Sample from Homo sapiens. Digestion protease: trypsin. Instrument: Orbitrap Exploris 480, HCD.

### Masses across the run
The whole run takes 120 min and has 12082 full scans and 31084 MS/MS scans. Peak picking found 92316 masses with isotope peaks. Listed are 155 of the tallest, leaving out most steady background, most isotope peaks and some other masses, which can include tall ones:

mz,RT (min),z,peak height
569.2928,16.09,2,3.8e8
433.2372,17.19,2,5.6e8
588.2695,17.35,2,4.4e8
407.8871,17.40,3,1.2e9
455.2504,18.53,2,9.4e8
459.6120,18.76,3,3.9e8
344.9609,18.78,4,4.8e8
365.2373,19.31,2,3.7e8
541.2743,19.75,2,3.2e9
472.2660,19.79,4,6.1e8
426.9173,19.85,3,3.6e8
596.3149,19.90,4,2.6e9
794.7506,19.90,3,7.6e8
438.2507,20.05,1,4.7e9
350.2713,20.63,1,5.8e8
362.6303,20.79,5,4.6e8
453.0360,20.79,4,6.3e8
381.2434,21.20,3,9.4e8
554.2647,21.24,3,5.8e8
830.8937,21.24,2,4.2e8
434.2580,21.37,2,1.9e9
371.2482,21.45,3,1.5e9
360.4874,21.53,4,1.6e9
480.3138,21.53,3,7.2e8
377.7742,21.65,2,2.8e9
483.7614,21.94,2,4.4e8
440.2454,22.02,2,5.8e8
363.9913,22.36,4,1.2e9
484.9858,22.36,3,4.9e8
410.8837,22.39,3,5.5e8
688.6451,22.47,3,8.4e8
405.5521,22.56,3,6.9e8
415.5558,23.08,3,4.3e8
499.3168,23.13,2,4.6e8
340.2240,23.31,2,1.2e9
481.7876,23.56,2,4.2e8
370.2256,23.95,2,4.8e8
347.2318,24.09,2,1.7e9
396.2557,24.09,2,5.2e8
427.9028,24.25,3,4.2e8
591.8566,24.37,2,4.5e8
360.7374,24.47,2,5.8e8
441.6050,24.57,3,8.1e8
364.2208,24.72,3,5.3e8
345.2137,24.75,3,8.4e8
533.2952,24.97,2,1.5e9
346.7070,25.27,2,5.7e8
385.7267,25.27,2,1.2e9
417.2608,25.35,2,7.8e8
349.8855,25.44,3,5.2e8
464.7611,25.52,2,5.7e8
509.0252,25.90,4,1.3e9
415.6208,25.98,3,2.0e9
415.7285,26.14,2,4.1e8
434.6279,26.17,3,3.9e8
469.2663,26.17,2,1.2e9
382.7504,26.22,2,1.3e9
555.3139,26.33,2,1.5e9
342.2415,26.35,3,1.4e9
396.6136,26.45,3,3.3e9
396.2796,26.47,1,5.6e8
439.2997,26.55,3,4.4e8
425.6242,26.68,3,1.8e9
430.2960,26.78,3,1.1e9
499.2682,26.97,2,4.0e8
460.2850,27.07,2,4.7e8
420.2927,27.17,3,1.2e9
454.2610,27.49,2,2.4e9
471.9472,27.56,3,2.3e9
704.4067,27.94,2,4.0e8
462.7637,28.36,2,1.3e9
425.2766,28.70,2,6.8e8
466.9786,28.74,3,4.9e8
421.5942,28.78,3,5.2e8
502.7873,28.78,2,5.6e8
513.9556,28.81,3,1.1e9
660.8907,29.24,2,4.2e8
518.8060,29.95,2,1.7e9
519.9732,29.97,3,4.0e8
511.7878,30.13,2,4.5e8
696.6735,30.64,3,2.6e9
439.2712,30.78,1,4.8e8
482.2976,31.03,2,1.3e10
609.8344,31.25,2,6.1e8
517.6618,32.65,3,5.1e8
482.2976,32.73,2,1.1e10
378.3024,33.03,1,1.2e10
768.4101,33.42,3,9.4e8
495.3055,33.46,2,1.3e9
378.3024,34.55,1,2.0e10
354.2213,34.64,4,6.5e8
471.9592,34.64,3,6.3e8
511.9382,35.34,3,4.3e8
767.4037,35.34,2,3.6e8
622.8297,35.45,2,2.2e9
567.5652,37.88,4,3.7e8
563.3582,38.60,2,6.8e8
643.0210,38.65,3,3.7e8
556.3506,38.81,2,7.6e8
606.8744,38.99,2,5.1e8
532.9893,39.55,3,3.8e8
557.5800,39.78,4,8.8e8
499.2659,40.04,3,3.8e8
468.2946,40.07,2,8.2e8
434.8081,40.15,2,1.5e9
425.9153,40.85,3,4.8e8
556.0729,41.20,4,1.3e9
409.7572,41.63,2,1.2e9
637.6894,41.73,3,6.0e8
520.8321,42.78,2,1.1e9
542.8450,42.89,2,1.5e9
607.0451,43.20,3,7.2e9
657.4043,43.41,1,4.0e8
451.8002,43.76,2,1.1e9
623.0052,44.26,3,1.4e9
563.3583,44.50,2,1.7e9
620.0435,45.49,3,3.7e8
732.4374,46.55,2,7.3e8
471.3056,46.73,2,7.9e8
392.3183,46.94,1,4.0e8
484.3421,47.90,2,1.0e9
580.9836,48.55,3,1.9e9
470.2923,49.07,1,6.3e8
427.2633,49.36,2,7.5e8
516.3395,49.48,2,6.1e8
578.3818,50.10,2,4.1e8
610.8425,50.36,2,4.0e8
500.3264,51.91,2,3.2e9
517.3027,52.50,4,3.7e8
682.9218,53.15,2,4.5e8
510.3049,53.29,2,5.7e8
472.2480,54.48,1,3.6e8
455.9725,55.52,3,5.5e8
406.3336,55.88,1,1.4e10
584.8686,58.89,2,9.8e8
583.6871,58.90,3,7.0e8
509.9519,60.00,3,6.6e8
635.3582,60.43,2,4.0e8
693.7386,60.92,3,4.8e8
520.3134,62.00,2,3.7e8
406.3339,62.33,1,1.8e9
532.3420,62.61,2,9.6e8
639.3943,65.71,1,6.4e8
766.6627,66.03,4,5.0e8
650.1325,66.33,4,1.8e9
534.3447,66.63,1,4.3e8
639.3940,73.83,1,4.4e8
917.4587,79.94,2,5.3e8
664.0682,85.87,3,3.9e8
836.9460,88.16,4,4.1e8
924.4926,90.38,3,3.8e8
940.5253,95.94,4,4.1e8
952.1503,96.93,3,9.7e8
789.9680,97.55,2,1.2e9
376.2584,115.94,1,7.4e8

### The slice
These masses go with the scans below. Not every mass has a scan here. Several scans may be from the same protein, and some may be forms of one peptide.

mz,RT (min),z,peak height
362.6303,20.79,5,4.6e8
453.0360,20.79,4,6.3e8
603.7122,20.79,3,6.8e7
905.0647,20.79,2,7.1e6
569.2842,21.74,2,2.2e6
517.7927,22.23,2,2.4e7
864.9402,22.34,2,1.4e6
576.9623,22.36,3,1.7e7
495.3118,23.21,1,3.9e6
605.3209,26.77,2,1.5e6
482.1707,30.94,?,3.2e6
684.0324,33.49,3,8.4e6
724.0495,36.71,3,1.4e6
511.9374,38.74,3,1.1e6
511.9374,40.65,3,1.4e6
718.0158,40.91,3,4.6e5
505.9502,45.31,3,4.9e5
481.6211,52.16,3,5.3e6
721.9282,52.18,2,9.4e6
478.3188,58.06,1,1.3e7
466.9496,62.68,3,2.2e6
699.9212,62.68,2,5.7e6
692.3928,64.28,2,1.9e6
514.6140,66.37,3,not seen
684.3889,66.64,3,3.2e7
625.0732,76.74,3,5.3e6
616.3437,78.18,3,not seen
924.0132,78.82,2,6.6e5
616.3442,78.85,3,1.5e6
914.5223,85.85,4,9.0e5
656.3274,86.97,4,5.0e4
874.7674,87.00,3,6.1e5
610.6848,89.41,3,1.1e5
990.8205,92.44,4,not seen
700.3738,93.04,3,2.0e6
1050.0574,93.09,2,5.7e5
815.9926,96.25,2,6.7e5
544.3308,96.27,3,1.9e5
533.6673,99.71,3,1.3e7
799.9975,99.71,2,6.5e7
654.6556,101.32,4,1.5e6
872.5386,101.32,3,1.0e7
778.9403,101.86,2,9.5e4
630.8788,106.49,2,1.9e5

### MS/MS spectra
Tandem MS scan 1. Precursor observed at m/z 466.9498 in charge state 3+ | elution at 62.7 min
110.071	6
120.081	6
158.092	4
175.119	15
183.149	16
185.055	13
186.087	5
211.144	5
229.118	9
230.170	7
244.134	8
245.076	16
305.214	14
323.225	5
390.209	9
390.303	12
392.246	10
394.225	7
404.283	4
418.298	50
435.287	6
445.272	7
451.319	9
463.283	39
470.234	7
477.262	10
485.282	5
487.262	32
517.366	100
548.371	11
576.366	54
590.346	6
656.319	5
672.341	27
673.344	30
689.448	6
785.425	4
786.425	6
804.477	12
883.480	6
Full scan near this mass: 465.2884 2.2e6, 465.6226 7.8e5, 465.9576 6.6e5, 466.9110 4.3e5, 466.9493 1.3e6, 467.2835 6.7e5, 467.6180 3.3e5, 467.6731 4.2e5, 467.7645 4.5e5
Ranking:
- [+304.2071]-IVPIGQPSQR (0.99)
From: Tensin-1 (TNS1, Q9HBL0)
Peak annotations: 158.092 y1-NH3, 175.119 y1, 183.149 int(PI-CO), 186.087 int(GQ), 211.144 int(PI), 244.134 y4(2+), 305.214 tag ion, 390.209 y3, 390.303 a1, 418.298 b1, 470.234 y4-NH3, 487.262 y4, 517.366 b2, 672.341 y6, 785.425 y7

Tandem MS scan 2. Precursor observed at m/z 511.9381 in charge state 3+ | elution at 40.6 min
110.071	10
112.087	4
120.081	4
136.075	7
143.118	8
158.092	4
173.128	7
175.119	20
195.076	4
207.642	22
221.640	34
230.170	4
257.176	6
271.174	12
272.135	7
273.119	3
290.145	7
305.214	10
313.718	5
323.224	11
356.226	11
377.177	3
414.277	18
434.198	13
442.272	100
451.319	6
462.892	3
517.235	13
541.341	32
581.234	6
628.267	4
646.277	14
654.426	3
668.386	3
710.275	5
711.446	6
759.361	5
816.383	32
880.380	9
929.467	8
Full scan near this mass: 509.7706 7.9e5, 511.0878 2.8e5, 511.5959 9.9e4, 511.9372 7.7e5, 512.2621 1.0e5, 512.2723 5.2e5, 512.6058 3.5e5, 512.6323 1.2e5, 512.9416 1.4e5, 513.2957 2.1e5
Ranking:
- [+304.2071]-HVIGLQ[+0.9840]M[+15.9949]GSN[+0.9840]R (0.99)
From: Transgelin (TAGLN, Q01995)
Peak annotations: 110.071 Imm-H, 112.087 Imm-R-NH3, 158.092 y1-NH3, 175.119 y1, 221.640 b1(2+), 271.174 b2(2+), 272.135 y2-H2O, 273.119 y2-NH3, 290.145 y2, 305.214 tag ion, 356.226 b4(2+), 377.177 y3, 414.277 a1, 434.198 y4, 442.272 b1, 517.235 y5-CH4SO, 541.341 b2, 581.234 y5, 646.277 y6-CH4SO, 654.426 b3, 710.275 y6, 711.446 b4, 759.361 y7-CH4SO, 816.383 y8-CH4SO, 880.380 y8, 929.467 y9-CH4SO

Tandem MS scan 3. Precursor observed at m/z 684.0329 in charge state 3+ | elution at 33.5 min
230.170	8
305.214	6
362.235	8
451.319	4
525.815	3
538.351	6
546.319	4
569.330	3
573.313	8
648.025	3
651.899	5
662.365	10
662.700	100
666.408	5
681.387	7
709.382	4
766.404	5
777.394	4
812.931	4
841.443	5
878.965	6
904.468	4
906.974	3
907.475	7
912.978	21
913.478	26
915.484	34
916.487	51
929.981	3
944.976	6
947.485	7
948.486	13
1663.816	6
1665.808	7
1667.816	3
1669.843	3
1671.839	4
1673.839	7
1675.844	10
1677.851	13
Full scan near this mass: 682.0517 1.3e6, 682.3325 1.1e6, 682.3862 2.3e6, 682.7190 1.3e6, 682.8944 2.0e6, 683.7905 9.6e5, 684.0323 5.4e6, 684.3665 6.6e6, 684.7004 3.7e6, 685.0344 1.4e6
Ranking:
- [+304.2071]-GPSYGM[+15.9949]SREVQSK[+304.2071] (0.90)
From: Transgelin (TAGLN, Q01995)
Peak annotations: 305.214 tag ion, 362.235 b1, 451.319 y1, 525.815 y6(2+), 538.351 y2, 546.319 b3, 569.330 y7(2+), 662.700 prec-CH4SO(3+), 666.408 y3, 681.387 a4, 709.382 b4, 766.404 b5, 1671.839 y12-NH3

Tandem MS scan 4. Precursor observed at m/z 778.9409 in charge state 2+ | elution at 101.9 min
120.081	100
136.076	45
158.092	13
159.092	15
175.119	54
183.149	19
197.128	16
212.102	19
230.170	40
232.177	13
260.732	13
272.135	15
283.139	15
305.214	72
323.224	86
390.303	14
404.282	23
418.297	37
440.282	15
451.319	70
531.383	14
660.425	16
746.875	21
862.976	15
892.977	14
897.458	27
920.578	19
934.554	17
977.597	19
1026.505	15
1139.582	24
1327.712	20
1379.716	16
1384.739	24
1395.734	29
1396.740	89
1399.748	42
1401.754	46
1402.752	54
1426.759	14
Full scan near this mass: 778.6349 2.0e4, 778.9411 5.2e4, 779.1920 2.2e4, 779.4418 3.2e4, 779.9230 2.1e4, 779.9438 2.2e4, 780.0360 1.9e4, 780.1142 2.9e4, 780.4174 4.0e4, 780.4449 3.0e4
Ranking:
- [+304.2071]-LLEFIGFSGNR (0.99)
From: Tetratricopeptide repeat protein 39B (TTC39B, Q5VTQ0)
Peak annotations: 120.081 Imm-F, 158.092 y1-NH3, 175.119 y1, 272.135 y2-NH3, 305.214 tag ion, 390.303 a1, 418.297 b1, 531.383 b2, 660.425 b3, 897.458 y8, 920.578 b5, 977.597 b6, 1026.505 y9, 1139.582 y10

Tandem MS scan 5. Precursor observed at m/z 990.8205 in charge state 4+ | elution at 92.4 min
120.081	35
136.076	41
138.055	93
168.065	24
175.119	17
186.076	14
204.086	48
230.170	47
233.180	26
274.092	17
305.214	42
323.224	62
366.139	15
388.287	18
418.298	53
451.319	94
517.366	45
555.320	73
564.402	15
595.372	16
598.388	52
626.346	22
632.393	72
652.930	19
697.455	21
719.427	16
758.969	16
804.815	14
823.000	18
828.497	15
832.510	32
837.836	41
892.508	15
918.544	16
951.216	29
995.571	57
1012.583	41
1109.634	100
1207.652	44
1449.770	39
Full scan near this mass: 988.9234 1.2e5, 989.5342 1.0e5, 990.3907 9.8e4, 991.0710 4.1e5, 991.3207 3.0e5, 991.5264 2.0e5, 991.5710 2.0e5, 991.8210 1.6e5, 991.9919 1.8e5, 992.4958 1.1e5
Ranking:
- [+304.2071]-LVN[+0.9840]SLYPDGSK[+304.2071]PVK[+304.2071]VPENPPSMVFK[+304.2071] (0.99)
From: Transgelin (TAGLN, Q01995)
Peak annotations: 120.081 Imm-F, 136.076 Imm-Y, 305.214 tag ion, 418.298 b1, 451.319 y1, 517.366 b2, 555.320 y7(2+), 598.388 y2, 632.393 b3, 697.455 y3, 719.427 b4, 804.815 b14(3+), 828.497 y4, 832.510 b5, 837.836 b15(3+), 892.508 b11(2+), 918.544 y17(3+), 951.216 b18(3+), 995.571 b6, 1012.583 y6, 1109.634 y7, 1207.652 b8, 1449.770 y10

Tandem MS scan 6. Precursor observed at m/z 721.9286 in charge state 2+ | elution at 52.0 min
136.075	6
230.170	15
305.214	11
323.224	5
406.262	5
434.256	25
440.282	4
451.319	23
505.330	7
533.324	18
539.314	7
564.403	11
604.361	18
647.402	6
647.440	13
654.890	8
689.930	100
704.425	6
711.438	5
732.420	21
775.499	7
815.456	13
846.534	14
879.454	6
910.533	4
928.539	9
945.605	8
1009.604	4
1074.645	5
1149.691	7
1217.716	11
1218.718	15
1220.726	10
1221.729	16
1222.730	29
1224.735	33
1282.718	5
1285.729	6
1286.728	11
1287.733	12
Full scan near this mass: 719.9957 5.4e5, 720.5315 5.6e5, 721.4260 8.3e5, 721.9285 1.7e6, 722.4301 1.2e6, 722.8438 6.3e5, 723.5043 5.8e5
Ranking:
- [+304.2071]-EVAQM[+15.9949]LK[+304.2071] (0.99)
From: Tensin-1 (TNS1, Q9HBL0)
Peak annotations: 305.214 tag ion, 406.262 a1, 434.256 b1, 451.319 y1, 505.330 a2, 533.324 b2, 564.403 y2, 604.361 b3, 647.440 y3-CH4SO, 689.930 prec-CH4SO(2+), 704.425 a4, 711.438 y3, 732.420 b4, 775.499 y4-CH4SO, 815.456 b5-CH4SO, 846.534 y5-CH4SO, 879.454 b5, 910.533 y5, 928.539 b6-CH4SO, 945.605 y6-CH4SO, 1009.604 y6

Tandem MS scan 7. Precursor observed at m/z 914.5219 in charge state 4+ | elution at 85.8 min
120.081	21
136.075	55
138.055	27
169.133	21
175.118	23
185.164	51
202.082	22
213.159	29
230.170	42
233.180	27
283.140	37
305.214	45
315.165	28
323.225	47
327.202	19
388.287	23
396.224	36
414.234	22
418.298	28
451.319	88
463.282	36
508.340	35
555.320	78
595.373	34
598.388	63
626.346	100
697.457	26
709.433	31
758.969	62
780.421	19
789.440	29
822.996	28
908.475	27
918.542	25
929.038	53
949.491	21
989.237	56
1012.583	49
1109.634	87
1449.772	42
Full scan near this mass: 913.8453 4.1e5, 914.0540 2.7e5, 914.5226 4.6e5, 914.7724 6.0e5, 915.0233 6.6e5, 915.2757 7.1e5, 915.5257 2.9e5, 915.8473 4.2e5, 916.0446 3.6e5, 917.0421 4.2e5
Relative to scan 5, this peptide measures about 305.19 Da lighter. Shared peaks include that scan's y1, y2, y3, y6, y7, y7(2+), y10 and y17(3+). Shifted by that mass: scan 5's b3 to 327.202, b4 to 414.234.
Ranking:
- LVNSLYPDGSK[+304.2071]PVK[+304.2071]VPENPPSMVFK[+304.2071] (0.90)
From: Transgelin (TAGLN, Q01995)
Peak annotations: 120.081 Imm-F, 136.075 Imm-Y, 185.164 a2, 202.082 int(NS), 213.159 b2, 305.214 tag ion, 315.165 int(NSL), 327.202 b3, 396.224 b4-H2O, 414.234 b4, 451.319 y1, 555.320 y7(2+), 598.388 y2, 697.457 y3, 789.440 int(PDGSK[+304.2071]), 918.542 y17(3+), 989.237 y19(3+), 1012.583 y6, 1109.634 y7, 1449.772 y10

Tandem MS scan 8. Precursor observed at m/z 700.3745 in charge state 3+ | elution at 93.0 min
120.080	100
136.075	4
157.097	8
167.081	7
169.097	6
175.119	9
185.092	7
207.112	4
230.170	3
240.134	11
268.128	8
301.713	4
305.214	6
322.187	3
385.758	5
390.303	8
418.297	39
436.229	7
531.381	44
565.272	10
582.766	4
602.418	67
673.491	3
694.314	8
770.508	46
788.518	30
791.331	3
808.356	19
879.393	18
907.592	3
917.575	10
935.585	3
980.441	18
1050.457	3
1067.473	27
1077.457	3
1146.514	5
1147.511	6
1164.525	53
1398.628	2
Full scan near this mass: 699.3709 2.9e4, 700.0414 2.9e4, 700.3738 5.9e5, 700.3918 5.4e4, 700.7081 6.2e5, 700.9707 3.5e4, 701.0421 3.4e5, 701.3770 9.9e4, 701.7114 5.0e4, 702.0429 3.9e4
Ranking:
- [+304.2071]-IIAVSFPSTANEENFR (0.99)
From: Tensin-1 (TNS1, Q9HBL0)
Peak annotations: 120.080 Imm-F, 157.097 int(PS-CO), 167.081 int(PS-H2O), 175.119 y1, 185.092 int(PS), 305.214 tag ion, 322.187 y2, 390.303 a1, 418.297 b1, 436.229 y3, 531.381 b2, 565.272 y4, 582.766 y10(2+), 602.418 b3, 694.314 y5, 770.508 b5-H2O, 788.518 b5, 791.331 y6-NH3, 808.356 y6, 879.393 y7, 907.592 a6, 917.575 b6-H2O, 935.585 b6, 980.441 y8, 1067.473 y9, 1146.514 y10-H2O, 1147.511 y10-H2O isotope, 1164.525 y10, 1398.628 y12

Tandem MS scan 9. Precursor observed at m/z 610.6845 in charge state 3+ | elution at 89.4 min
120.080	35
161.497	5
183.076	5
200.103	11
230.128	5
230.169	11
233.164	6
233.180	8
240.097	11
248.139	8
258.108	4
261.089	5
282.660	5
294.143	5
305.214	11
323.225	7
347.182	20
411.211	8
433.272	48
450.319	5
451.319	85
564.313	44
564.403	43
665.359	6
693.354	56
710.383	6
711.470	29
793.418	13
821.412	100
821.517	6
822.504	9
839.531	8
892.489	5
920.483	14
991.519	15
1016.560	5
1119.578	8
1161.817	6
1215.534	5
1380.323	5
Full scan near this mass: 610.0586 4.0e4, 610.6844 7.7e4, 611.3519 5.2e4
Ranking:
- [+304.2071]-QMEQVAQFLK[+304.2071] (0.99)
From: Transgelin (TAGLN, Q01995)
Peak annotations: 120.080 Imm-F, 200.103 int(AQ), 240.097 int(EQ-H2O), 258.108 int(EQ), 261.089 int(ME), 305.214 tag ion, 433.272 b1, 451.319 y1, 564.313 b2, 564.403 y2, 665.359 a3, 693.354 b3, 711.470 y3, 793.418 a4, 821.412 b4, 821.517 y4-H2O, 822.504 y4-NH3, 839.531 y4, 892.489 a5, 920.483 b5, 991.519 b6, 1119.578 b7

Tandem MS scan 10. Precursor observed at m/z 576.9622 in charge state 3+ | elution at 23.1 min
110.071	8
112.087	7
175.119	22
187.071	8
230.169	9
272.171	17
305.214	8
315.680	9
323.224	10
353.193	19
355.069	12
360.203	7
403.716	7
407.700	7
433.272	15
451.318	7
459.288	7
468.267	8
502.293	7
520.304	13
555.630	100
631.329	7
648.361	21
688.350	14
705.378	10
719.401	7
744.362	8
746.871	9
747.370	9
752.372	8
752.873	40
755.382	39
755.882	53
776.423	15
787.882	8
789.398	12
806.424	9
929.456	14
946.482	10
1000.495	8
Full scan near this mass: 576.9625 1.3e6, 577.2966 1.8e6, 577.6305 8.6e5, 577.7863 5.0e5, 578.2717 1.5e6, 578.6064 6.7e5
Ranking:
- [+304.2071]-GASQAGM[+15.9949]TGYGRPR (0.99)
From: Transgelin (TAGLN, Q01995)
Peak annotations: 112.087 Imm-R-NH3, 175.119 y1, 272.171 y2, 305.214 tag ion, 353.193 y6(2+), 403.716 y7(2+), 433.272 b2, 468.267 y4-NH3, 502.293 b3-H2O, 520.304 b3, 555.630 prec-CH4SO(3+), 631.329 b4-NH3, 648.361 b4, 688.350 y6-NH3, 705.378 y6, 719.401 b5, 776.423 b6, 789.398 y7-NH3, 806.424 y7, 946.482 y9-CH4SO

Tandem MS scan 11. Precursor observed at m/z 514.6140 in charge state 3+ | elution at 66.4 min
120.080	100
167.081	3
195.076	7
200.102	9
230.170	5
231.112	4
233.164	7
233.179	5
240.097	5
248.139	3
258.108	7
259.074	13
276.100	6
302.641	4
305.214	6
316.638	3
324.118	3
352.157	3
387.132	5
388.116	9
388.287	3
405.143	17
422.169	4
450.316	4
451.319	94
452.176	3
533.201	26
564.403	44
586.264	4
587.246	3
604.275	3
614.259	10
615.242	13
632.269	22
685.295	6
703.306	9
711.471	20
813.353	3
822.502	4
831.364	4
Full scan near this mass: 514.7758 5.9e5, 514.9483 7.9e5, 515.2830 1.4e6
Compared with scan 9, the neutral mass is about 288.21 Da lighter. The peaks in common include scan 9's y1, y2 and y3. Shifted by that mass: scan 9's b2 to 276.100, b3 to 405.143, b4 to 533.201, b5 to 632.269, b6 to 703.306.
Ranking:
- QM[+15.9949]EQVAQFLK[+304.2071] (0.99)
From: Transgelin (TAGLN, Q01995)
Peak annotations: 120.080 Imm-F, 200.102 int(AQ), 240.097 int(EQ-H2O), 258.108 int(EQ), 259.074 b2-NH3, 276.100 b2, 305.214 tag ion, 387.132 b3-H2O, 388.116 b3-NH3, 405.143 b3, 451.319 y1, 533.201 b4, 564.403 y2, 604.275 a5, 614.259 b5-H2O, 615.242 b5-NH3, 632.269 b5, 685.295 b6-H2O, 703.306 b6, 711.471 y3, 813.353 b7-H2O, 822.502 y4-NH3, 831.364 b7

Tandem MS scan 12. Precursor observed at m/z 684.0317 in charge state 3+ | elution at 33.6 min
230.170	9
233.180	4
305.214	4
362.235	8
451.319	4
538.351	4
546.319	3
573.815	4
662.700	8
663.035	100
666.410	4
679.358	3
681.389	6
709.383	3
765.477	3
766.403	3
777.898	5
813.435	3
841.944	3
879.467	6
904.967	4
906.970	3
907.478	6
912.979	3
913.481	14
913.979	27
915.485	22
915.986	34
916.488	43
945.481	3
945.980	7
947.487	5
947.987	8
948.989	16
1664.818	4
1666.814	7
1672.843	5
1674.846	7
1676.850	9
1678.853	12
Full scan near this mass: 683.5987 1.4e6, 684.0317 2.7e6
Same precursor as scan 3 and at about the same time. Recurring here: scan 3's b1, b3, b4, b5, y1, y2 and y3.
Ranking:
- [+304.2071]-GPSYGM[+15.9949]SREVQSK[+304.2071] (0.90)
From: Transgelin (TAGLN, Q01995)
Peak annotations: 305.214 tag ion, 362.235 b1, 451.319 y1, 538.351 y2, 546.319 b3, 662.700 prec-CH4SO(3+), 666.410 y3, 681.389 a4, 709.383 b4, 765.477 y4, 766.403 b5

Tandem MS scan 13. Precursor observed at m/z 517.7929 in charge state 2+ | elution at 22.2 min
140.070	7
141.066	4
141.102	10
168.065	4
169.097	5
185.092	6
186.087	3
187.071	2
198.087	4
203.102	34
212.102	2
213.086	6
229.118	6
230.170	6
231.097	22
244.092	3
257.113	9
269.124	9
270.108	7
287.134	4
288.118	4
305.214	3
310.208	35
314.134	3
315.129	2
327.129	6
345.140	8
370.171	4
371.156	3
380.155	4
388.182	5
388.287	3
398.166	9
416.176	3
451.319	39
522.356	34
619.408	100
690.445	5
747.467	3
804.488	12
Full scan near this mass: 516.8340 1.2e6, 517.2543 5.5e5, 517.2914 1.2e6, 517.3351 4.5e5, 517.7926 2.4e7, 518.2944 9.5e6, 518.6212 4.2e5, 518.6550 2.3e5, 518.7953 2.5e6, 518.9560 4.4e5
Ranking:
- TEGGAPAK[+304.2071] (0.99)
From: Tensin-1 (TNS1, Q9HBL0)
Peak annotations: 141.102 int(AP-CO), 169.097 int(AP), 186.087 int(GGA), 187.071 int(EG), 203.102 a2, 213.086 b2-H2O, 231.097 b2, 244.092 int(EGG), 270.108 b3-H2O, 288.118 b3, 305.214 tag ion, 315.129 int(EGGA), 327.129 b4-H2O, 345.140 b4, 388.182 a5, 398.166 b5-H2O, 416.176 b5, 451.319 y1, 522.356 y2, 619.408 y3, 690.445 y4, 747.467 y5, 804.488 y6

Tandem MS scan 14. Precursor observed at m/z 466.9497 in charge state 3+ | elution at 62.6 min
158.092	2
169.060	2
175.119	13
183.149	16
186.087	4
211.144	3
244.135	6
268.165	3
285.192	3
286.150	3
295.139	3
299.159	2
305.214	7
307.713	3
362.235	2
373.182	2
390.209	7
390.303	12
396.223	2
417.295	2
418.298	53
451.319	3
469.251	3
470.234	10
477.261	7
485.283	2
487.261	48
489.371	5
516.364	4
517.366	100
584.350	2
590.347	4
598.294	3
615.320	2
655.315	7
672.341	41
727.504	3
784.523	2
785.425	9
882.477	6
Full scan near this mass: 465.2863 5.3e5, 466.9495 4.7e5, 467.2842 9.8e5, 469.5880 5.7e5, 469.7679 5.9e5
The same precursor as scan 1 and at about the same time. Shared peaks include that scan's b1, b2, y1, y3, y4, y4(2+), y6 and y7.
Ranking:
- [+304.2071]-IVPIGQPSQR (0.99)
From: Tensin-1 (TNS1, Q9HBL0)
Peak annotations: 158.092 y1-NH3, 175.119 y1, 183.149 int(PI-CO), 186.087 int(GQ), 211.144 int(PI), 244.135 y4(2+), 268.165 int(PIG), 286.150 y2-NH3, 299.159 y5-H2O(2+), 305.214 tag ion, 373.182 y3-NH3, 390.209 y3, 390.303 a1, 396.223 int(PIGQ), 418.298 b1, 469.251 y4-H2O, 470.234 y4-NH3, 487.261 y4, 489.371 a2, 517.366 b2, 598.294 y5-NH3, 615.320 y5, 655.315 y6-NH3, 672.341 y6, 727.504 b4, 784.523 b5, 785.425 y7, 882.477 y8

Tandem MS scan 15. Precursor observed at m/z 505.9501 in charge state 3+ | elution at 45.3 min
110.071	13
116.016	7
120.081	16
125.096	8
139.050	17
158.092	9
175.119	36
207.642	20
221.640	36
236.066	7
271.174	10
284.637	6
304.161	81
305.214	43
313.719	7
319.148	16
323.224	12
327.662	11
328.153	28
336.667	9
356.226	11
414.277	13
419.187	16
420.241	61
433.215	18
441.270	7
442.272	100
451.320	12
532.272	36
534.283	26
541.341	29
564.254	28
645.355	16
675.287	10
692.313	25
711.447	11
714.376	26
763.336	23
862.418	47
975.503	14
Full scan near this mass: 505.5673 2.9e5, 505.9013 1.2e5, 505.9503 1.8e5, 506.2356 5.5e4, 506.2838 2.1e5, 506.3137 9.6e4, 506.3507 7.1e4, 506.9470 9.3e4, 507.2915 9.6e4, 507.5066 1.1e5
Relative to scan 2, the neutral mass is about 17.96 Da lighter. Recurring here: that scan's b1, b1(2+), b2, b2(2+), b4, b4(2+) and y1. Shifted by that mass: that scan's y6 to 692.313, y8 to 862.418.
Ranking:
- [+304.2071]-HVIGLQMGSNR (0.99)
From: Transgelin (TAGLN, Q01995)
Peak annotations: 110.071 Imm-H, 158.092 y1-NH3, 175.119 y1, 221.640 b1(2+), 271.174 b2(2+), 305.214 tag ion, 356.226 b4(2+), 414.277 a1, 433.215 y4, 442.272 b1, 541.341 b2, 564.254 y5, 675.287 y6-NH3, 692.313 y6, 711.447 b4, 862.418 y8, 975.503 y9

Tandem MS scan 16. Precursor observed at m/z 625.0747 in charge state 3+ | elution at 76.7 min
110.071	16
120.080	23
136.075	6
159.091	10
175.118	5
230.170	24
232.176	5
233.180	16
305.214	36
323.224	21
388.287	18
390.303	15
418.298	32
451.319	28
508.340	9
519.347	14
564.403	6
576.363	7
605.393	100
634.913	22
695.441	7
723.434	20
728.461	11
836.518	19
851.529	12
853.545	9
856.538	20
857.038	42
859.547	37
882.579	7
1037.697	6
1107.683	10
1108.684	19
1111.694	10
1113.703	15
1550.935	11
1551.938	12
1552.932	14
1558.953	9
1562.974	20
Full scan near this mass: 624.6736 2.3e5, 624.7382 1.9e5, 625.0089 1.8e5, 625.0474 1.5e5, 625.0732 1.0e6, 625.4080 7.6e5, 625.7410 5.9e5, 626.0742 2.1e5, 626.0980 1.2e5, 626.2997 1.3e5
Ranking:
- [+304.2071]-ITGFLK[+304.2071]PGK[+304.2071] (0.99)
From: Lipopolysaccharide-binding protein (LBP, P18428)
Peak annotations: 120.080 Imm-F, 305.214 tag ion, 390.303 a1, 418.298 b1, 451.319 y1, 508.340 y2, 519.347 b2, 576.363 b3, 605.393 y3, 634.913 b6(2+), 695.441 a4, 723.434 b4, 728.461 y8(2+), 836.518 b5, 1037.697 y4

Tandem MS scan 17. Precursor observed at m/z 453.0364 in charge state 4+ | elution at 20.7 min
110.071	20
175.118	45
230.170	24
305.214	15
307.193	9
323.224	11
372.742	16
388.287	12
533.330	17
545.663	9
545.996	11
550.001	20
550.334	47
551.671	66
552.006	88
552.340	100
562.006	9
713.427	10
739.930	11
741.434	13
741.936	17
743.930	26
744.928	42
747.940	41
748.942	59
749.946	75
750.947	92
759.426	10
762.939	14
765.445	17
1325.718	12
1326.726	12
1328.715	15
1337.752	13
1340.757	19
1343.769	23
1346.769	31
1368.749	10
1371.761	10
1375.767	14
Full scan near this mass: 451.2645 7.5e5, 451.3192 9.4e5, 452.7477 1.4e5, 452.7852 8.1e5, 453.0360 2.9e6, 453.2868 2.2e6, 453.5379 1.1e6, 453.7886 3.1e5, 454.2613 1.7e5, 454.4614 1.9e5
Ranking:
- [+304.2071]-K[+304.2071]AQEHK[+304.2071]R (0.90)
From: Transgelin (TAGLN, Q01995)
Peak annotations: 110.071 Imm-H, 175.118 y1, 305.214 tag ion, 372.742 y3(2+), 533.330 b4(2+)

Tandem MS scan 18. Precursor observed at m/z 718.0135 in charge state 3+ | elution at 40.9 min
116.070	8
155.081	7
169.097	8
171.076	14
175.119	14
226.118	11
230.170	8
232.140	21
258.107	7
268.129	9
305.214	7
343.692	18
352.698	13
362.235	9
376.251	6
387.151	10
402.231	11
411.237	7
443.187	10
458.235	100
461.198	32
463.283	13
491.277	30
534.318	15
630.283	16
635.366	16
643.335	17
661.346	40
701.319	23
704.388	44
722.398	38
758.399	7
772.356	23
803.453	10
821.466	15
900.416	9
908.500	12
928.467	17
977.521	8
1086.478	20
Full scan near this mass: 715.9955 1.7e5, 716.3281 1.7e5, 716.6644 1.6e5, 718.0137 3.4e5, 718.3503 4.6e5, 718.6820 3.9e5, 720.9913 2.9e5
Ranking:
- [+304.2071]-ASATSVSSAGEQAAGDPEGR (0.90)
From: Pantothenate kinase 2, mitochondrial (PANK2, Q9BZ23)
Peak annotations: 175.119 y1, 232.140 y2, 258.107 int(EQ), 305.214 tag ion, 376.251 b1, 458.235 y4, 463.283 b2, 534.318 b3, 630.283 y6, 635.366 b4, 701.319 y7, 704.388 b5-H2O, 722.398 b5, 772.356 y8, 803.453 b6-H2O, 821.466 b6, 900.416 y9, 908.500 b7, 977.521 b8-H2O, 1086.478 y11

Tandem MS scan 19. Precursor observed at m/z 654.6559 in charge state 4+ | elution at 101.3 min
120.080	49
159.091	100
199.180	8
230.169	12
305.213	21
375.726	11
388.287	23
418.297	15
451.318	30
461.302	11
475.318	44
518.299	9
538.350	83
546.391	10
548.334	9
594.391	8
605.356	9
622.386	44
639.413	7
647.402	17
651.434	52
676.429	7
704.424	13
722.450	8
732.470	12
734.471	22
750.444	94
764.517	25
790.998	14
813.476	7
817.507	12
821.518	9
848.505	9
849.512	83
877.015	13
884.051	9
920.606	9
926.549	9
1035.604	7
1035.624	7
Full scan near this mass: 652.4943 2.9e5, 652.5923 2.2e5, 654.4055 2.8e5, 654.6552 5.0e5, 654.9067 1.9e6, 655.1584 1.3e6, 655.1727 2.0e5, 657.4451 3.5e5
Ranking:
- [+304.2071]-LGFQVWLK[+304.2071]N[+0.9840]GVILSK[+304.2071] (0.99)
From: Transgelin (TAGLN, Q01995)
Peak annotations: 120.080 Imm-F, 159.091 Imm-W, 305.213 tag ion, 418.297 b1, 451.318 y1, 475.318 b2, 538.350 y2, 546.391 int(LK[+304.2071]), 548.334 int(K[+304.2071]N[+0.9840]), 594.391 a3, 605.356 int(K[+304.2071]N[+0.9840]G), 622.386 b3, 651.434 y3, 704.424 int(K[+304.2071]N[+0.9840]GV), 722.450 a4, 732.470 int(WLK[+304.2071]), 734.471 y8(2+), 750.444 b4, 764.517 y4, 790.998 b8(2+), 821.518 a5, 848.505 b9(2+), 849.512 b5, 877.015 b10(2+), 884.051 y10(2+), 920.606 y6, 926.549 b11(2+), 1035.624 y7

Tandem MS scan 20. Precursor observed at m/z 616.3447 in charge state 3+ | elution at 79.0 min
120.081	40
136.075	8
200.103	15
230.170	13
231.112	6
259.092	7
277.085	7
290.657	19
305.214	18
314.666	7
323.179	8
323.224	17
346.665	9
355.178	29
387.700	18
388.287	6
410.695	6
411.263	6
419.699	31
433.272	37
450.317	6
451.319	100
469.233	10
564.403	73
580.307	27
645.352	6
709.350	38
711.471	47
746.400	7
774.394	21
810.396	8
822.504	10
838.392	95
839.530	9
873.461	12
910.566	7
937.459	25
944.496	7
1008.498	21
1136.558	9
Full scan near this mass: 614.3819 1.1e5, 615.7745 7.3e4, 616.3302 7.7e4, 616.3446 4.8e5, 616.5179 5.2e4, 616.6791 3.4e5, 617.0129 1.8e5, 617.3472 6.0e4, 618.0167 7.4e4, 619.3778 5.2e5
Relative to scan 11, this peptide measures about 305.19 Da heavier. Shared peaks include scan 11's y1, y2 and y3. Moved by the same mass: scan 11's b4 to 838.392, b5 to 937.459, b6 to 1008.498, b7 to 1136.558.
Ranking:
- [+304.2071]-QM[+15.9949]EQ[+0.9840]VAQFLK[+304.2071] (0.99)
From: Transgelin (TAGLN, Q01995)
Peak annotations: 120.081 Imm-F, 200.103 int(AQ), 259.092 int(EQ[+0.9840]), 277.085 int(M[+15.9949]E), 305.214 tag ion, 433.272 b1, 451.319 y1, 564.403 y2, 580.307 b2, 645.352 b3-CH4SO, 709.350 b3, 711.471 y3, 774.394 b4-CH4SO, 810.396 a4, 822.504 y4-NH3, 838.392 b4, 839.530 y4, 873.461 b5-CH4SO, 910.566 y5, 937.459 b5, 944.496 b6-CH4SO, 1008.498 b6, 1136.558 b7

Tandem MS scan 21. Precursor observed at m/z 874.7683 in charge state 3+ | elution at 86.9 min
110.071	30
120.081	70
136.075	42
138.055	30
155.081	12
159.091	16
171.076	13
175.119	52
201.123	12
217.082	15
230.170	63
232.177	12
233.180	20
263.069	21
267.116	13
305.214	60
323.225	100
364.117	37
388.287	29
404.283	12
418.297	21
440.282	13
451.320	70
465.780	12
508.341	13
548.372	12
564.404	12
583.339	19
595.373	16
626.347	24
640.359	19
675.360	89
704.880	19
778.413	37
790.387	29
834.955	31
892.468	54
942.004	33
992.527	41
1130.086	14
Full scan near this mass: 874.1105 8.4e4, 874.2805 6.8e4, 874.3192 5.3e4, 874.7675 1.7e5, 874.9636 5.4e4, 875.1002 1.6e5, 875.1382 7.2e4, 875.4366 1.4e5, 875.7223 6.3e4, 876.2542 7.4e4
Ranking:
- TDM[+15.9949]FQTVDLFEGK[+304.2071]DMAAVQR (0.99)
From: Transgelin (TAGLN, Q01995)
Peak annotations: 120.081 Imm-F, 175.119 y1, 201.123 int(TV), 217.082 b2, 263.069 int(DM[+15.9949]), 305.214 tag ion, 364.117 b3, 640.359 y9(2+), 675.360 y6, 704.880 y10(2+), 778.413 y11(2+), 790.387 y7, 834.955 y12(2+), 892.468 y13(2+), 942.004 y14(2+), 992.527 y15(2+), 1130.086 y17(2+)

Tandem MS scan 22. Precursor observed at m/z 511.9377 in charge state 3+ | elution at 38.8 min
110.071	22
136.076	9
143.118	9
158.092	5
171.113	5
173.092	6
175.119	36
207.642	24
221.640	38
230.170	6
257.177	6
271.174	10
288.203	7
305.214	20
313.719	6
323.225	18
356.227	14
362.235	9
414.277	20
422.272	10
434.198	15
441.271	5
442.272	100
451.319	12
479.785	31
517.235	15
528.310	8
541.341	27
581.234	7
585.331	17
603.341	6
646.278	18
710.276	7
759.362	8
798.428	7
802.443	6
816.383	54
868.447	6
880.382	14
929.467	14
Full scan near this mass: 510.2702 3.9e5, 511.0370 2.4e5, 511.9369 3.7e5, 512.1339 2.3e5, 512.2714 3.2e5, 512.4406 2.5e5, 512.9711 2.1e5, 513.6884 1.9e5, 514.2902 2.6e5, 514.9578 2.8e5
The same precursor as scan 2, but 2 min earlier. Recurring here: that scan's b2, b2(2+), b4(2+), y1, y4, y5, y6 and y8.
Ranking:
- [+304.2071]-HVIGLQ[+0.9840]M[+15.9949]GSN[+0.9840]R (0.99)
From: Transgelin (TAGLN, Q01995)
Peak annotations: 110.071 Imm-H, 143.118 int(IG-CO), 158.092 y1-NH3, 171.113 int(IG), 175.119 y1, 221.640 b1(2+), 271.174 b2(2+), 305.214 tag ion, 356.227 b4(2+), 414.277 a1, 434.198 y4, 442.272 b1, 517.235 y5-CH4SO, 541.341 b2, 581.234 y5, 646.278 y6-CH4SO, 710.276 y6, 759.362 y7-CH4SO, 816.383 y8-CH4SO, 880.382 y8, 929.467 y9-CH4SO

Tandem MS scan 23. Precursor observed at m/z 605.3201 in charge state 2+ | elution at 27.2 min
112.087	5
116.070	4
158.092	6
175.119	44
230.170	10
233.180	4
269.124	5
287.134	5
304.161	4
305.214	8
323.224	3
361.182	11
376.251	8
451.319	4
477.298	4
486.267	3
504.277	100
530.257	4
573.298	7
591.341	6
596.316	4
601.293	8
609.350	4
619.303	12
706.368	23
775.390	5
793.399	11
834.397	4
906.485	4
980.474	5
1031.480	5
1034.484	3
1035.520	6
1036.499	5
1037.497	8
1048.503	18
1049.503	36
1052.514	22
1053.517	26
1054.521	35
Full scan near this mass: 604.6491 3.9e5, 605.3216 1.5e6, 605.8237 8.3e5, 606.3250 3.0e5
Ranking:
- [+304.2071]-ATNN[+0.9840]SLER (0.99)
From: Ubiquitin carboxyl-terminal hydrolase 5 (USP5, P45974)
Peak annotations: 112.087 Imm-R-NH3, 158.092 y1-NH3, 175.119 y1, 287.134 y2-NH3, 304.161 y2, 305.214 tag ion, 376.251 b1, 477.298 b2, 486.267 y4-H2O, 504.277 y4, 591.341 b3, 596.316 prec-H2O(2+), 601.293 y5-H2O, 619.303 y5, 706.368 b4, 775.390 b5-H2O, 793.399 b5, 834.397 y7, 906.485 b6, 1035.520 b7

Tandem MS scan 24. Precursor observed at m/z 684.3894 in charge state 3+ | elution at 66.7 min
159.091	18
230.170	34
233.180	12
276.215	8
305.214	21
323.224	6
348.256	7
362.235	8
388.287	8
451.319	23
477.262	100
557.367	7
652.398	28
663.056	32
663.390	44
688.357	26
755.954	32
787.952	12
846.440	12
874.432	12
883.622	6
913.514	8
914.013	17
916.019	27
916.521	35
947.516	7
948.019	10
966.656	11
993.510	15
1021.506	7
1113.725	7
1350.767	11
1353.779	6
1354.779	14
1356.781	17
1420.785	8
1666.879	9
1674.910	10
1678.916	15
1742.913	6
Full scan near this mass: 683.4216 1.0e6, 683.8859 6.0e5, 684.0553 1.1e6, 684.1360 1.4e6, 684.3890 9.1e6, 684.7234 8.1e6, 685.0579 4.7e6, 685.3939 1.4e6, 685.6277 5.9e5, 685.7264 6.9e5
Ranking:
- [+304.2071]-GDPNWFM[+15.9949]K[+304.2071]K[+304.2071] (0.99)
From: Transgelin (TAGLN, Q01995)
Peak annotations: 159.091 Imm-W, 305.214 tag ion, 362.235 b1, 451.319 y1, 477.262 b2, 663.056 prec-CH4SO(3+), 663.390 prec-CH4SO(3+) isotope, 688.357 b4, 755.954 y7-CH4SO(2+), 787.952 y7(2+), 846.440 a5, 874.432 b5, 883.622 y2, 966.656 y3-CH4SO, 993.510 a6, 1021.506 b6, 1113.725 y4-CH4SO

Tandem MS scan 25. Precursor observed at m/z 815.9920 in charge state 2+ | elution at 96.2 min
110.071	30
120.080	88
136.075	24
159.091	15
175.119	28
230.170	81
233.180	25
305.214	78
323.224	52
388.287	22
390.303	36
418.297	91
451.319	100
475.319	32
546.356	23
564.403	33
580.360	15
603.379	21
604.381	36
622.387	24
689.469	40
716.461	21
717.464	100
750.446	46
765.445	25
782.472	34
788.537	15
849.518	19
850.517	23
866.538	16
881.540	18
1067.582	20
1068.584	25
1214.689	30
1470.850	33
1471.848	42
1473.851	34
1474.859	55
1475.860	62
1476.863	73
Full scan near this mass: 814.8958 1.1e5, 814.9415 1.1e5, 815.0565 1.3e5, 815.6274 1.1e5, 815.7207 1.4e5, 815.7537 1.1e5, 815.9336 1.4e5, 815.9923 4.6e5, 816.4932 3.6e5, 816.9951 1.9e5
Compared with scan 19, the neutral mass is about 984.63 Da lighter. Recurring here: scan 19's b1, b2, b3, b4, b5 and y1.
Ranking:
- [+304.2071]-LGFQVW[+31.9898]LK[+304.2071] (0.90)
From: Transgelin (TAGLN, Q01995)
Peak annotations: 120.080 Imm-F, 159.091 Imm-W, 305.214 tag ion, 390.303 a1, 418.297 b1, 451.319 y1, 475.319 b2, 564.403 y2, 604.381 b3-H2O, 622.387 b3, 750.446 b4, 765.445 y3-NH3, 782.472 y3, 849.518 b5, 881.540 y4, 1067.582 b6, 1068.584 b6 isotope

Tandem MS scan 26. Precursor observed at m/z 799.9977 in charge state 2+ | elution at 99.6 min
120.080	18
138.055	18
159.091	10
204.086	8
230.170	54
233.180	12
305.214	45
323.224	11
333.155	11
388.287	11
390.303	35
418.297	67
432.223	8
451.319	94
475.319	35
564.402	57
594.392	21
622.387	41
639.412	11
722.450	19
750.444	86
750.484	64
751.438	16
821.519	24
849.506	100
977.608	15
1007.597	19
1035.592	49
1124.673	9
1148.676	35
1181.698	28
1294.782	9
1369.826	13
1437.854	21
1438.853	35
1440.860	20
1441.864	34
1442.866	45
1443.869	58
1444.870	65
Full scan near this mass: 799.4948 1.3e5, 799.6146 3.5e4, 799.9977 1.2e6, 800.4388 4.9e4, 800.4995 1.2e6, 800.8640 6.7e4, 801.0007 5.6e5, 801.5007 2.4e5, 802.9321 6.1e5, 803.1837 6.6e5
Relative to scan 25, this peptide measures about 31.99 Da lighter. Recurring here: scan 25's b1, b2, b3, b4, b5, y1 and y2. Moved by the same mass: that scan's b6 to 1035.592, y3 to 750.484.
Ranking:
- [+304.2071]-LGFQVWLK[+304.2071] (0.99)
From: Transgelin (TAGLN, Q01995)
Peak annotations: 120.080 Imm-F, 159.091 Imm-W, 305.214 tag ion, 333.155 int(GFQ), 390.303 a1, 418.297 b1, 432.223 int(GFQV), 451.319 y1, 475.319 b2, 564.402 y2, 594.392 a3, 622.387 b3, 722.450 a4, 750.444 b4, 750.484 y3, 821.519 a5, 849.506 b5, 977.608 y5, 1007.597 a6, 1035.592 b6, 1124.673 y6, 1148.676 b7, 1181.698 y7

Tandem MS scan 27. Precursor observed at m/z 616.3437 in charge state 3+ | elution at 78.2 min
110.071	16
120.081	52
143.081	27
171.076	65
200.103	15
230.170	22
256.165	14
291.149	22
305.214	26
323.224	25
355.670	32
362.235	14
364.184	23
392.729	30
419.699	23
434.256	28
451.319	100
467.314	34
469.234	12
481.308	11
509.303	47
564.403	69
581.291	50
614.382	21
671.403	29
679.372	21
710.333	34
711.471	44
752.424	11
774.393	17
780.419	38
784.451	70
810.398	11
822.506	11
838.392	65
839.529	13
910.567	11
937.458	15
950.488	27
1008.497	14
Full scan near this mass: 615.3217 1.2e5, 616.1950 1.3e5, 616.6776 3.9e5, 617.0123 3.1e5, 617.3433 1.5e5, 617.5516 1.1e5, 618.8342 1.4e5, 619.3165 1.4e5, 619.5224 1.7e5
Same precursor as scan 20. A modification may sit on another residue here, which would move the fragments between the two sites. Shared peaks include that scan's b4, b5, b6, y1, y2, y3, y4 and y5.
Ranking:
- [+304.2071]-Q[+0.9840]M[+15.9949]EQVAQFLK[+304.2071] (0.99)
From: Transgelin (TAGLN, Q01995)
Peak annotations: 120.081 Imm-F, 200.103 int(AQ), 305.214 tag ion, 434.256 b1, 451.319 y1, 564.403 y2, 581.291 b2, 710.333 b3, 711.471 y3, 774.393 b4-CH4SO, 810.398 a4, 822.506 y4-NH3, 838.392 b4, 839.529 y4, 910.567 y5, 937.458 b5, 1008.497 b6

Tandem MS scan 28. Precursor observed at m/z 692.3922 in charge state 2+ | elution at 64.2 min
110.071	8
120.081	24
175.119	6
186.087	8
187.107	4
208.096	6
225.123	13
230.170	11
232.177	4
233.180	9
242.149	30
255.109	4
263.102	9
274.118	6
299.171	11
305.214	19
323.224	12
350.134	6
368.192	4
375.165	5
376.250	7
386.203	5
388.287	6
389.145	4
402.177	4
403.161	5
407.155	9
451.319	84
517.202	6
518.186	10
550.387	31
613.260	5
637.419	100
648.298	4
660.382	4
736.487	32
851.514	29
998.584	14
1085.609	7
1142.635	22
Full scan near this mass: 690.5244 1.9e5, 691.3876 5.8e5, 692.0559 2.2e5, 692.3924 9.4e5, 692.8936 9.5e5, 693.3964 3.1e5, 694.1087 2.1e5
Ranking:
- LQGSFDVSVK[+304.2071] (0.99)
From: Lipopolysaccharide-binding protein (LBP, P18428)
Peak annotations: 120.081 Imm-F, 186.087 int(QG), 187.107 int(VS), 225.123 b2-NH3, 242.149 b2, 263.102 int(FD), 299.171 b3, 305.214 tag ion, 350.134 int(SFD), 368.192 b4-H2O, 386.203 b4, 407.155 int(GSFD), 451.319 y1, 550.387 y2, 637.419 y3, 648.298 b6, 736.487 y4, 851.514 y5, 998.584 y6, 1085.609 y7, 1142.635 y8

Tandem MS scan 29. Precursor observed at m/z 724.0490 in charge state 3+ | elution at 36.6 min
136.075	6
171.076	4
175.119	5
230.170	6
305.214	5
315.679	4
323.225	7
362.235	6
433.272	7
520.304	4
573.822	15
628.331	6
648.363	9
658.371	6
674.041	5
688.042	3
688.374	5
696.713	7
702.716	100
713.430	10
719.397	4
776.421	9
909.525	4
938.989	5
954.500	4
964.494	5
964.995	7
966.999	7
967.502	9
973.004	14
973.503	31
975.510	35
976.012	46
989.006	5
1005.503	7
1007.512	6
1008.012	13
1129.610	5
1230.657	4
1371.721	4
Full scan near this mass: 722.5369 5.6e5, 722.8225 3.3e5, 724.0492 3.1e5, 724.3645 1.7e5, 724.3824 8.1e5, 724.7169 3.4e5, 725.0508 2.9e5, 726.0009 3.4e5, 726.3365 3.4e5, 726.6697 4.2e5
Against scan 10, this peptide measures about 441.26 Da heavier. Recurring here: scan 10's b2, b3, b4, b5 and b6. Shifted by that mass, divided by the ion's charge: scan 10's y2 to 713.430 (y6 here), y6(2+) to 573.822 (y10(2+) here).
Ranking:
- [+304.2071]-GASQAGM[+15.9949]TGYGRPRQIIS (0.90)
From: Transgelin (TAGLN, Q01995)
Peak annotations: 136.075 Imm-Y, 305.214 tag ion, 362.235 b1, 433.272 b2, 520.304 b3, 573.822 y10(2+), 648.363 b4, 702.716 prec-CH4SO(3+), 713.430 y6, 719.397 b5, 776.421 b6, 909.525 y8-NH3, 967.502 b16-H2O(2+), 1129.610 y10-NH3, 1230.657 y11-NH3

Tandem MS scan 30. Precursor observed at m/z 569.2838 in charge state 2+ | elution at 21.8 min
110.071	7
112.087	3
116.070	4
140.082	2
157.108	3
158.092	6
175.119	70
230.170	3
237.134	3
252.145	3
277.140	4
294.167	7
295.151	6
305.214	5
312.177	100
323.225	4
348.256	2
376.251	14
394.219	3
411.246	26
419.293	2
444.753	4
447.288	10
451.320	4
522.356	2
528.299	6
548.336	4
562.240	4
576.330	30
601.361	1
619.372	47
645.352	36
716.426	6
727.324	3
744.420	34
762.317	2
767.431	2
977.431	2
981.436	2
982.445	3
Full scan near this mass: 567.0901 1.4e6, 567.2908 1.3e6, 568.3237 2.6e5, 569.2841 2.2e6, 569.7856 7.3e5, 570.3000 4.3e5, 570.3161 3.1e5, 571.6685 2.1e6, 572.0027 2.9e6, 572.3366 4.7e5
Ranking:
- [+304.2071]-AAEC[+47.9847]VHR (0.90)
From: Nidogen-1 (NID1, P14543)
Peak annotations: 110.071 Imm-H, 112.087 Imm-R-NH3, 157.108 y1-H2O, 158.092 y1-NH3, 175.119 y1, 237.134 int(VH), 294.167 y2-H2O, 295.151 y2-NH3, 305.214 tag ion, 312.177 y2, 348.256 a1, 376.251 b1, 394.219 y3-NH3, 411.246 y3, 419.293 a2, 447.288 b2, 548.336 a3, 562.240 y4, 576.330 b3, 727.324 b4, 762.317 y6

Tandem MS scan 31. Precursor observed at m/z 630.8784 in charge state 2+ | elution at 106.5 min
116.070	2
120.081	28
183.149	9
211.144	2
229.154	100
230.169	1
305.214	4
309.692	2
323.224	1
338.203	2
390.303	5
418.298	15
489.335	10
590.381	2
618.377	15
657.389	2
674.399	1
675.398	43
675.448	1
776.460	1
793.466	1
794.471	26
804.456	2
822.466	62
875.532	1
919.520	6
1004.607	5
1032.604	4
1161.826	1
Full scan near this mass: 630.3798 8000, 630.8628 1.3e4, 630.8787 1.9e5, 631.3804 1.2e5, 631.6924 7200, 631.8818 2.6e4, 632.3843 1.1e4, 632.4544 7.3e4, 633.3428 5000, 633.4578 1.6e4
Ranking:
- [+304.2071]-LAEGFPLPL (0.99)
From: Lipopolysaccharide-binding protein (LBP, P18428)
Peak annotations: 120.081 Imm-F, 211.144 y2-H2O, 229.154 y2, 305.214 tag ion, 390.303 a1, 418.298 b1, 489.335 b2, 590.381 a3, 618.377 b3, 657.389 b4-H2O, 675.398 b4, 794.471 a5, 804.456 b5-H2O, 822.466 b5, 919.520 b6, 1004.607 a7, 1032.604 b7

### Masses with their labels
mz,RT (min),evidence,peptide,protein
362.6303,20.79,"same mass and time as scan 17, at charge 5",[+304.2071]-K[+304.2071]AQEHK[+304.2071]R,TAGLN
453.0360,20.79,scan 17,[+304.2071]-K[+304.2071]AQEHK[+304.2071]R,TAGLN
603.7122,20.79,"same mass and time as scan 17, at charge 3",[+304.2071]-K[+304.2071]AQEHK[+304.2071]R,TAGLN
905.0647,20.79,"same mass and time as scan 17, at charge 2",[+304.2071]-K[+304.2071]AQEHK[+304.2071]R,TAGLN
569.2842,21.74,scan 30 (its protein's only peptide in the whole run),[+304.2071]-AAEC[+47.9847]VHR,NID1 (rests on one peptide)
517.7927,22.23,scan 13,TEGGAPAK[+304.2071],TNS1
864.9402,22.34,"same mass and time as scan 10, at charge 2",[+304.2071]-GASQAGM[+15.9949]TGYGRPR,TAGLN
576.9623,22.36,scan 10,[+304.2071]-GASQAGM[+15.9949]TGYGRPR,TAGLN
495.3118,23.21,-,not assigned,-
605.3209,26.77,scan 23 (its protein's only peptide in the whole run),[+304.2071]-ATNN[+0.9840]SLER,USP5 (rests on one peptide)
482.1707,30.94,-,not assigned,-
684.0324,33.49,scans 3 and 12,[+304.2071]-GPSYGM[+15.9949]SREVQSK[+304.2071],TAGLN
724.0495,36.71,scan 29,[+304.2071]-GASQAGM[+15.9949]TGYGRPRQIIS,TAGLN
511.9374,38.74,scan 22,[+304.2071]-HVIGLQ[+0.9840]M[+15.9949]GSN[+0.9840]R,TAGLN
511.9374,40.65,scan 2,[+304.2071]-HVIGLQ[+0.9840]M[+15.9949]GSN[+0.9840]R,TAGLN
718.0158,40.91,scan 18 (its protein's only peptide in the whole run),[+304.2071]-ASATSVSSAGEQAAGDPEGR,PANK2 (rests on one peptide)
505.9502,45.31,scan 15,[+304.2071]-HVIGLQMGSNR,TAGLN
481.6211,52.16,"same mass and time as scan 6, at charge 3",[+304.2071]-EVAQM[+15.9949]LK[+304.2071],TNS1
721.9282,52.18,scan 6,[+304.2071]-EVAQM[+15.9949]LK[+304.2071],TNS1
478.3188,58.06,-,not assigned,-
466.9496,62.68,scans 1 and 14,[+304.2071]-IVPIGQPSQR,TNS1
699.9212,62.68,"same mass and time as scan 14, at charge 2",[+304.2071]-IVPIGQPSQR,TNS1
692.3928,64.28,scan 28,LQGSFDVSVK[+304.2071],LBP
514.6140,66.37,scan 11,QM[+15.9949]EQVAQFLK[+304.2071],TAGLN
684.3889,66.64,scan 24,[+304.2071]-GDPNWFM[+15.9949]K[+304.2071]K[+304.2071],TAGLN
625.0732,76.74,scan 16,[+304.2071]-ITGFLK[+304.2071]PGK[+304.2071],LBP
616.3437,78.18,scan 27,[+304.2071]-Q[+0.9840]M[+15.9949]EQVAQFLK[+304.2071],TAGLN
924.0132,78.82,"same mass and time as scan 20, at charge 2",[+304.2071]-QM[+15.9949]EQ[+0.9840]VAQFLK[+304.2071],TAGLN
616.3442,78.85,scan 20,[+304.2071]-QM[+15.9949]EQ[+0.9840]VAQFLK[+304.2071],TAGLN
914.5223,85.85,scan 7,LVNSLYPDGSK[+304.2071]PVK[+304.2071]VPENPPSMVFK[+304.2071],TAGLN
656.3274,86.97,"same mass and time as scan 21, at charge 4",TDM[+15.9949]FQTVDLFEGK[+304.2071]DMAAVQR,TAGLN
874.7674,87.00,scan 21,TDM[+15.9949]FQTVDLFEGK[+304.2071]DMAAVQR,TAGLN
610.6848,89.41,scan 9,[+304.2071]-QMEQVAQFLK[+304.2071],TAGLN
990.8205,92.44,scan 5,[+304.2071]-LVN[+0.9840]SLYPDGSK[+304.2071]PVK[+304.2071]VPENPPSMVFK[+304.2071],TAGLN
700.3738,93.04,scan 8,[+304.2071]-IIAVSFPSTANEENFR,TNS1
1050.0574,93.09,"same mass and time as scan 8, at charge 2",[+304.2071]-IIAVSFPSTANEENFR,TNS1
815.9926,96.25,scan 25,[+304.2071]-LGFQVW[+31.9898]LK[+304.2071],TAGLN
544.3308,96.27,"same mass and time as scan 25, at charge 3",[+304.2071]-LGFQVW[+31.9898]LK[+304.2071],TAGLN
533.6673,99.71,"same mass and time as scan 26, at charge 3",[+304.2071]-LGFQVWLK[+304.2071],TAGLN
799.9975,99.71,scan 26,[+304.2071]-LGFQVWLK[+304.2071],TAGLN
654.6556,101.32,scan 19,[+304.2071]-LGFQVWLK[+304.2071]N[+0.9840]GVILSK[+304.2071],TAGLN
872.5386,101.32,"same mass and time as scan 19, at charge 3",[+304.2071]-LGFQVWLK[+304.2071]N[+0.9840]GVILSK[+304.2071],TAGLN
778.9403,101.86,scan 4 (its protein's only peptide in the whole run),[+304.2071]-LLEFIGFSGNR,TTC39B (rests on one peptide)
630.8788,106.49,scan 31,[+304.2071]-LAEGFPLPL,LBP

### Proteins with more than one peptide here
- Scans 1, 6, 8, 13 and 14: 4 peptides of Tensin-1 (TNS1, Q9HBL0). These scans cover residues 147-162, 167-173, 279-288 and 1785-1792 of its 1839 residues.
- Scans 2, 3, 5, 7, 9, 10, 11, 12, 15, 17, 19, 20, 21, 22, 24, 25, 26, 27 and 29: 11 peptides of Transgelin (TAGLN, Q01995). These scans cover residues 5-17, 50-99, 109-128, 147-161 and 173-201 of its 201 residues.
- Scans 16, 28 and 31: 3 peptides of Lipopolysaccharide-binding protein (LBP, P18428). These scans cover residues 125-134, 398-406 and 444-452 of its 481 residues.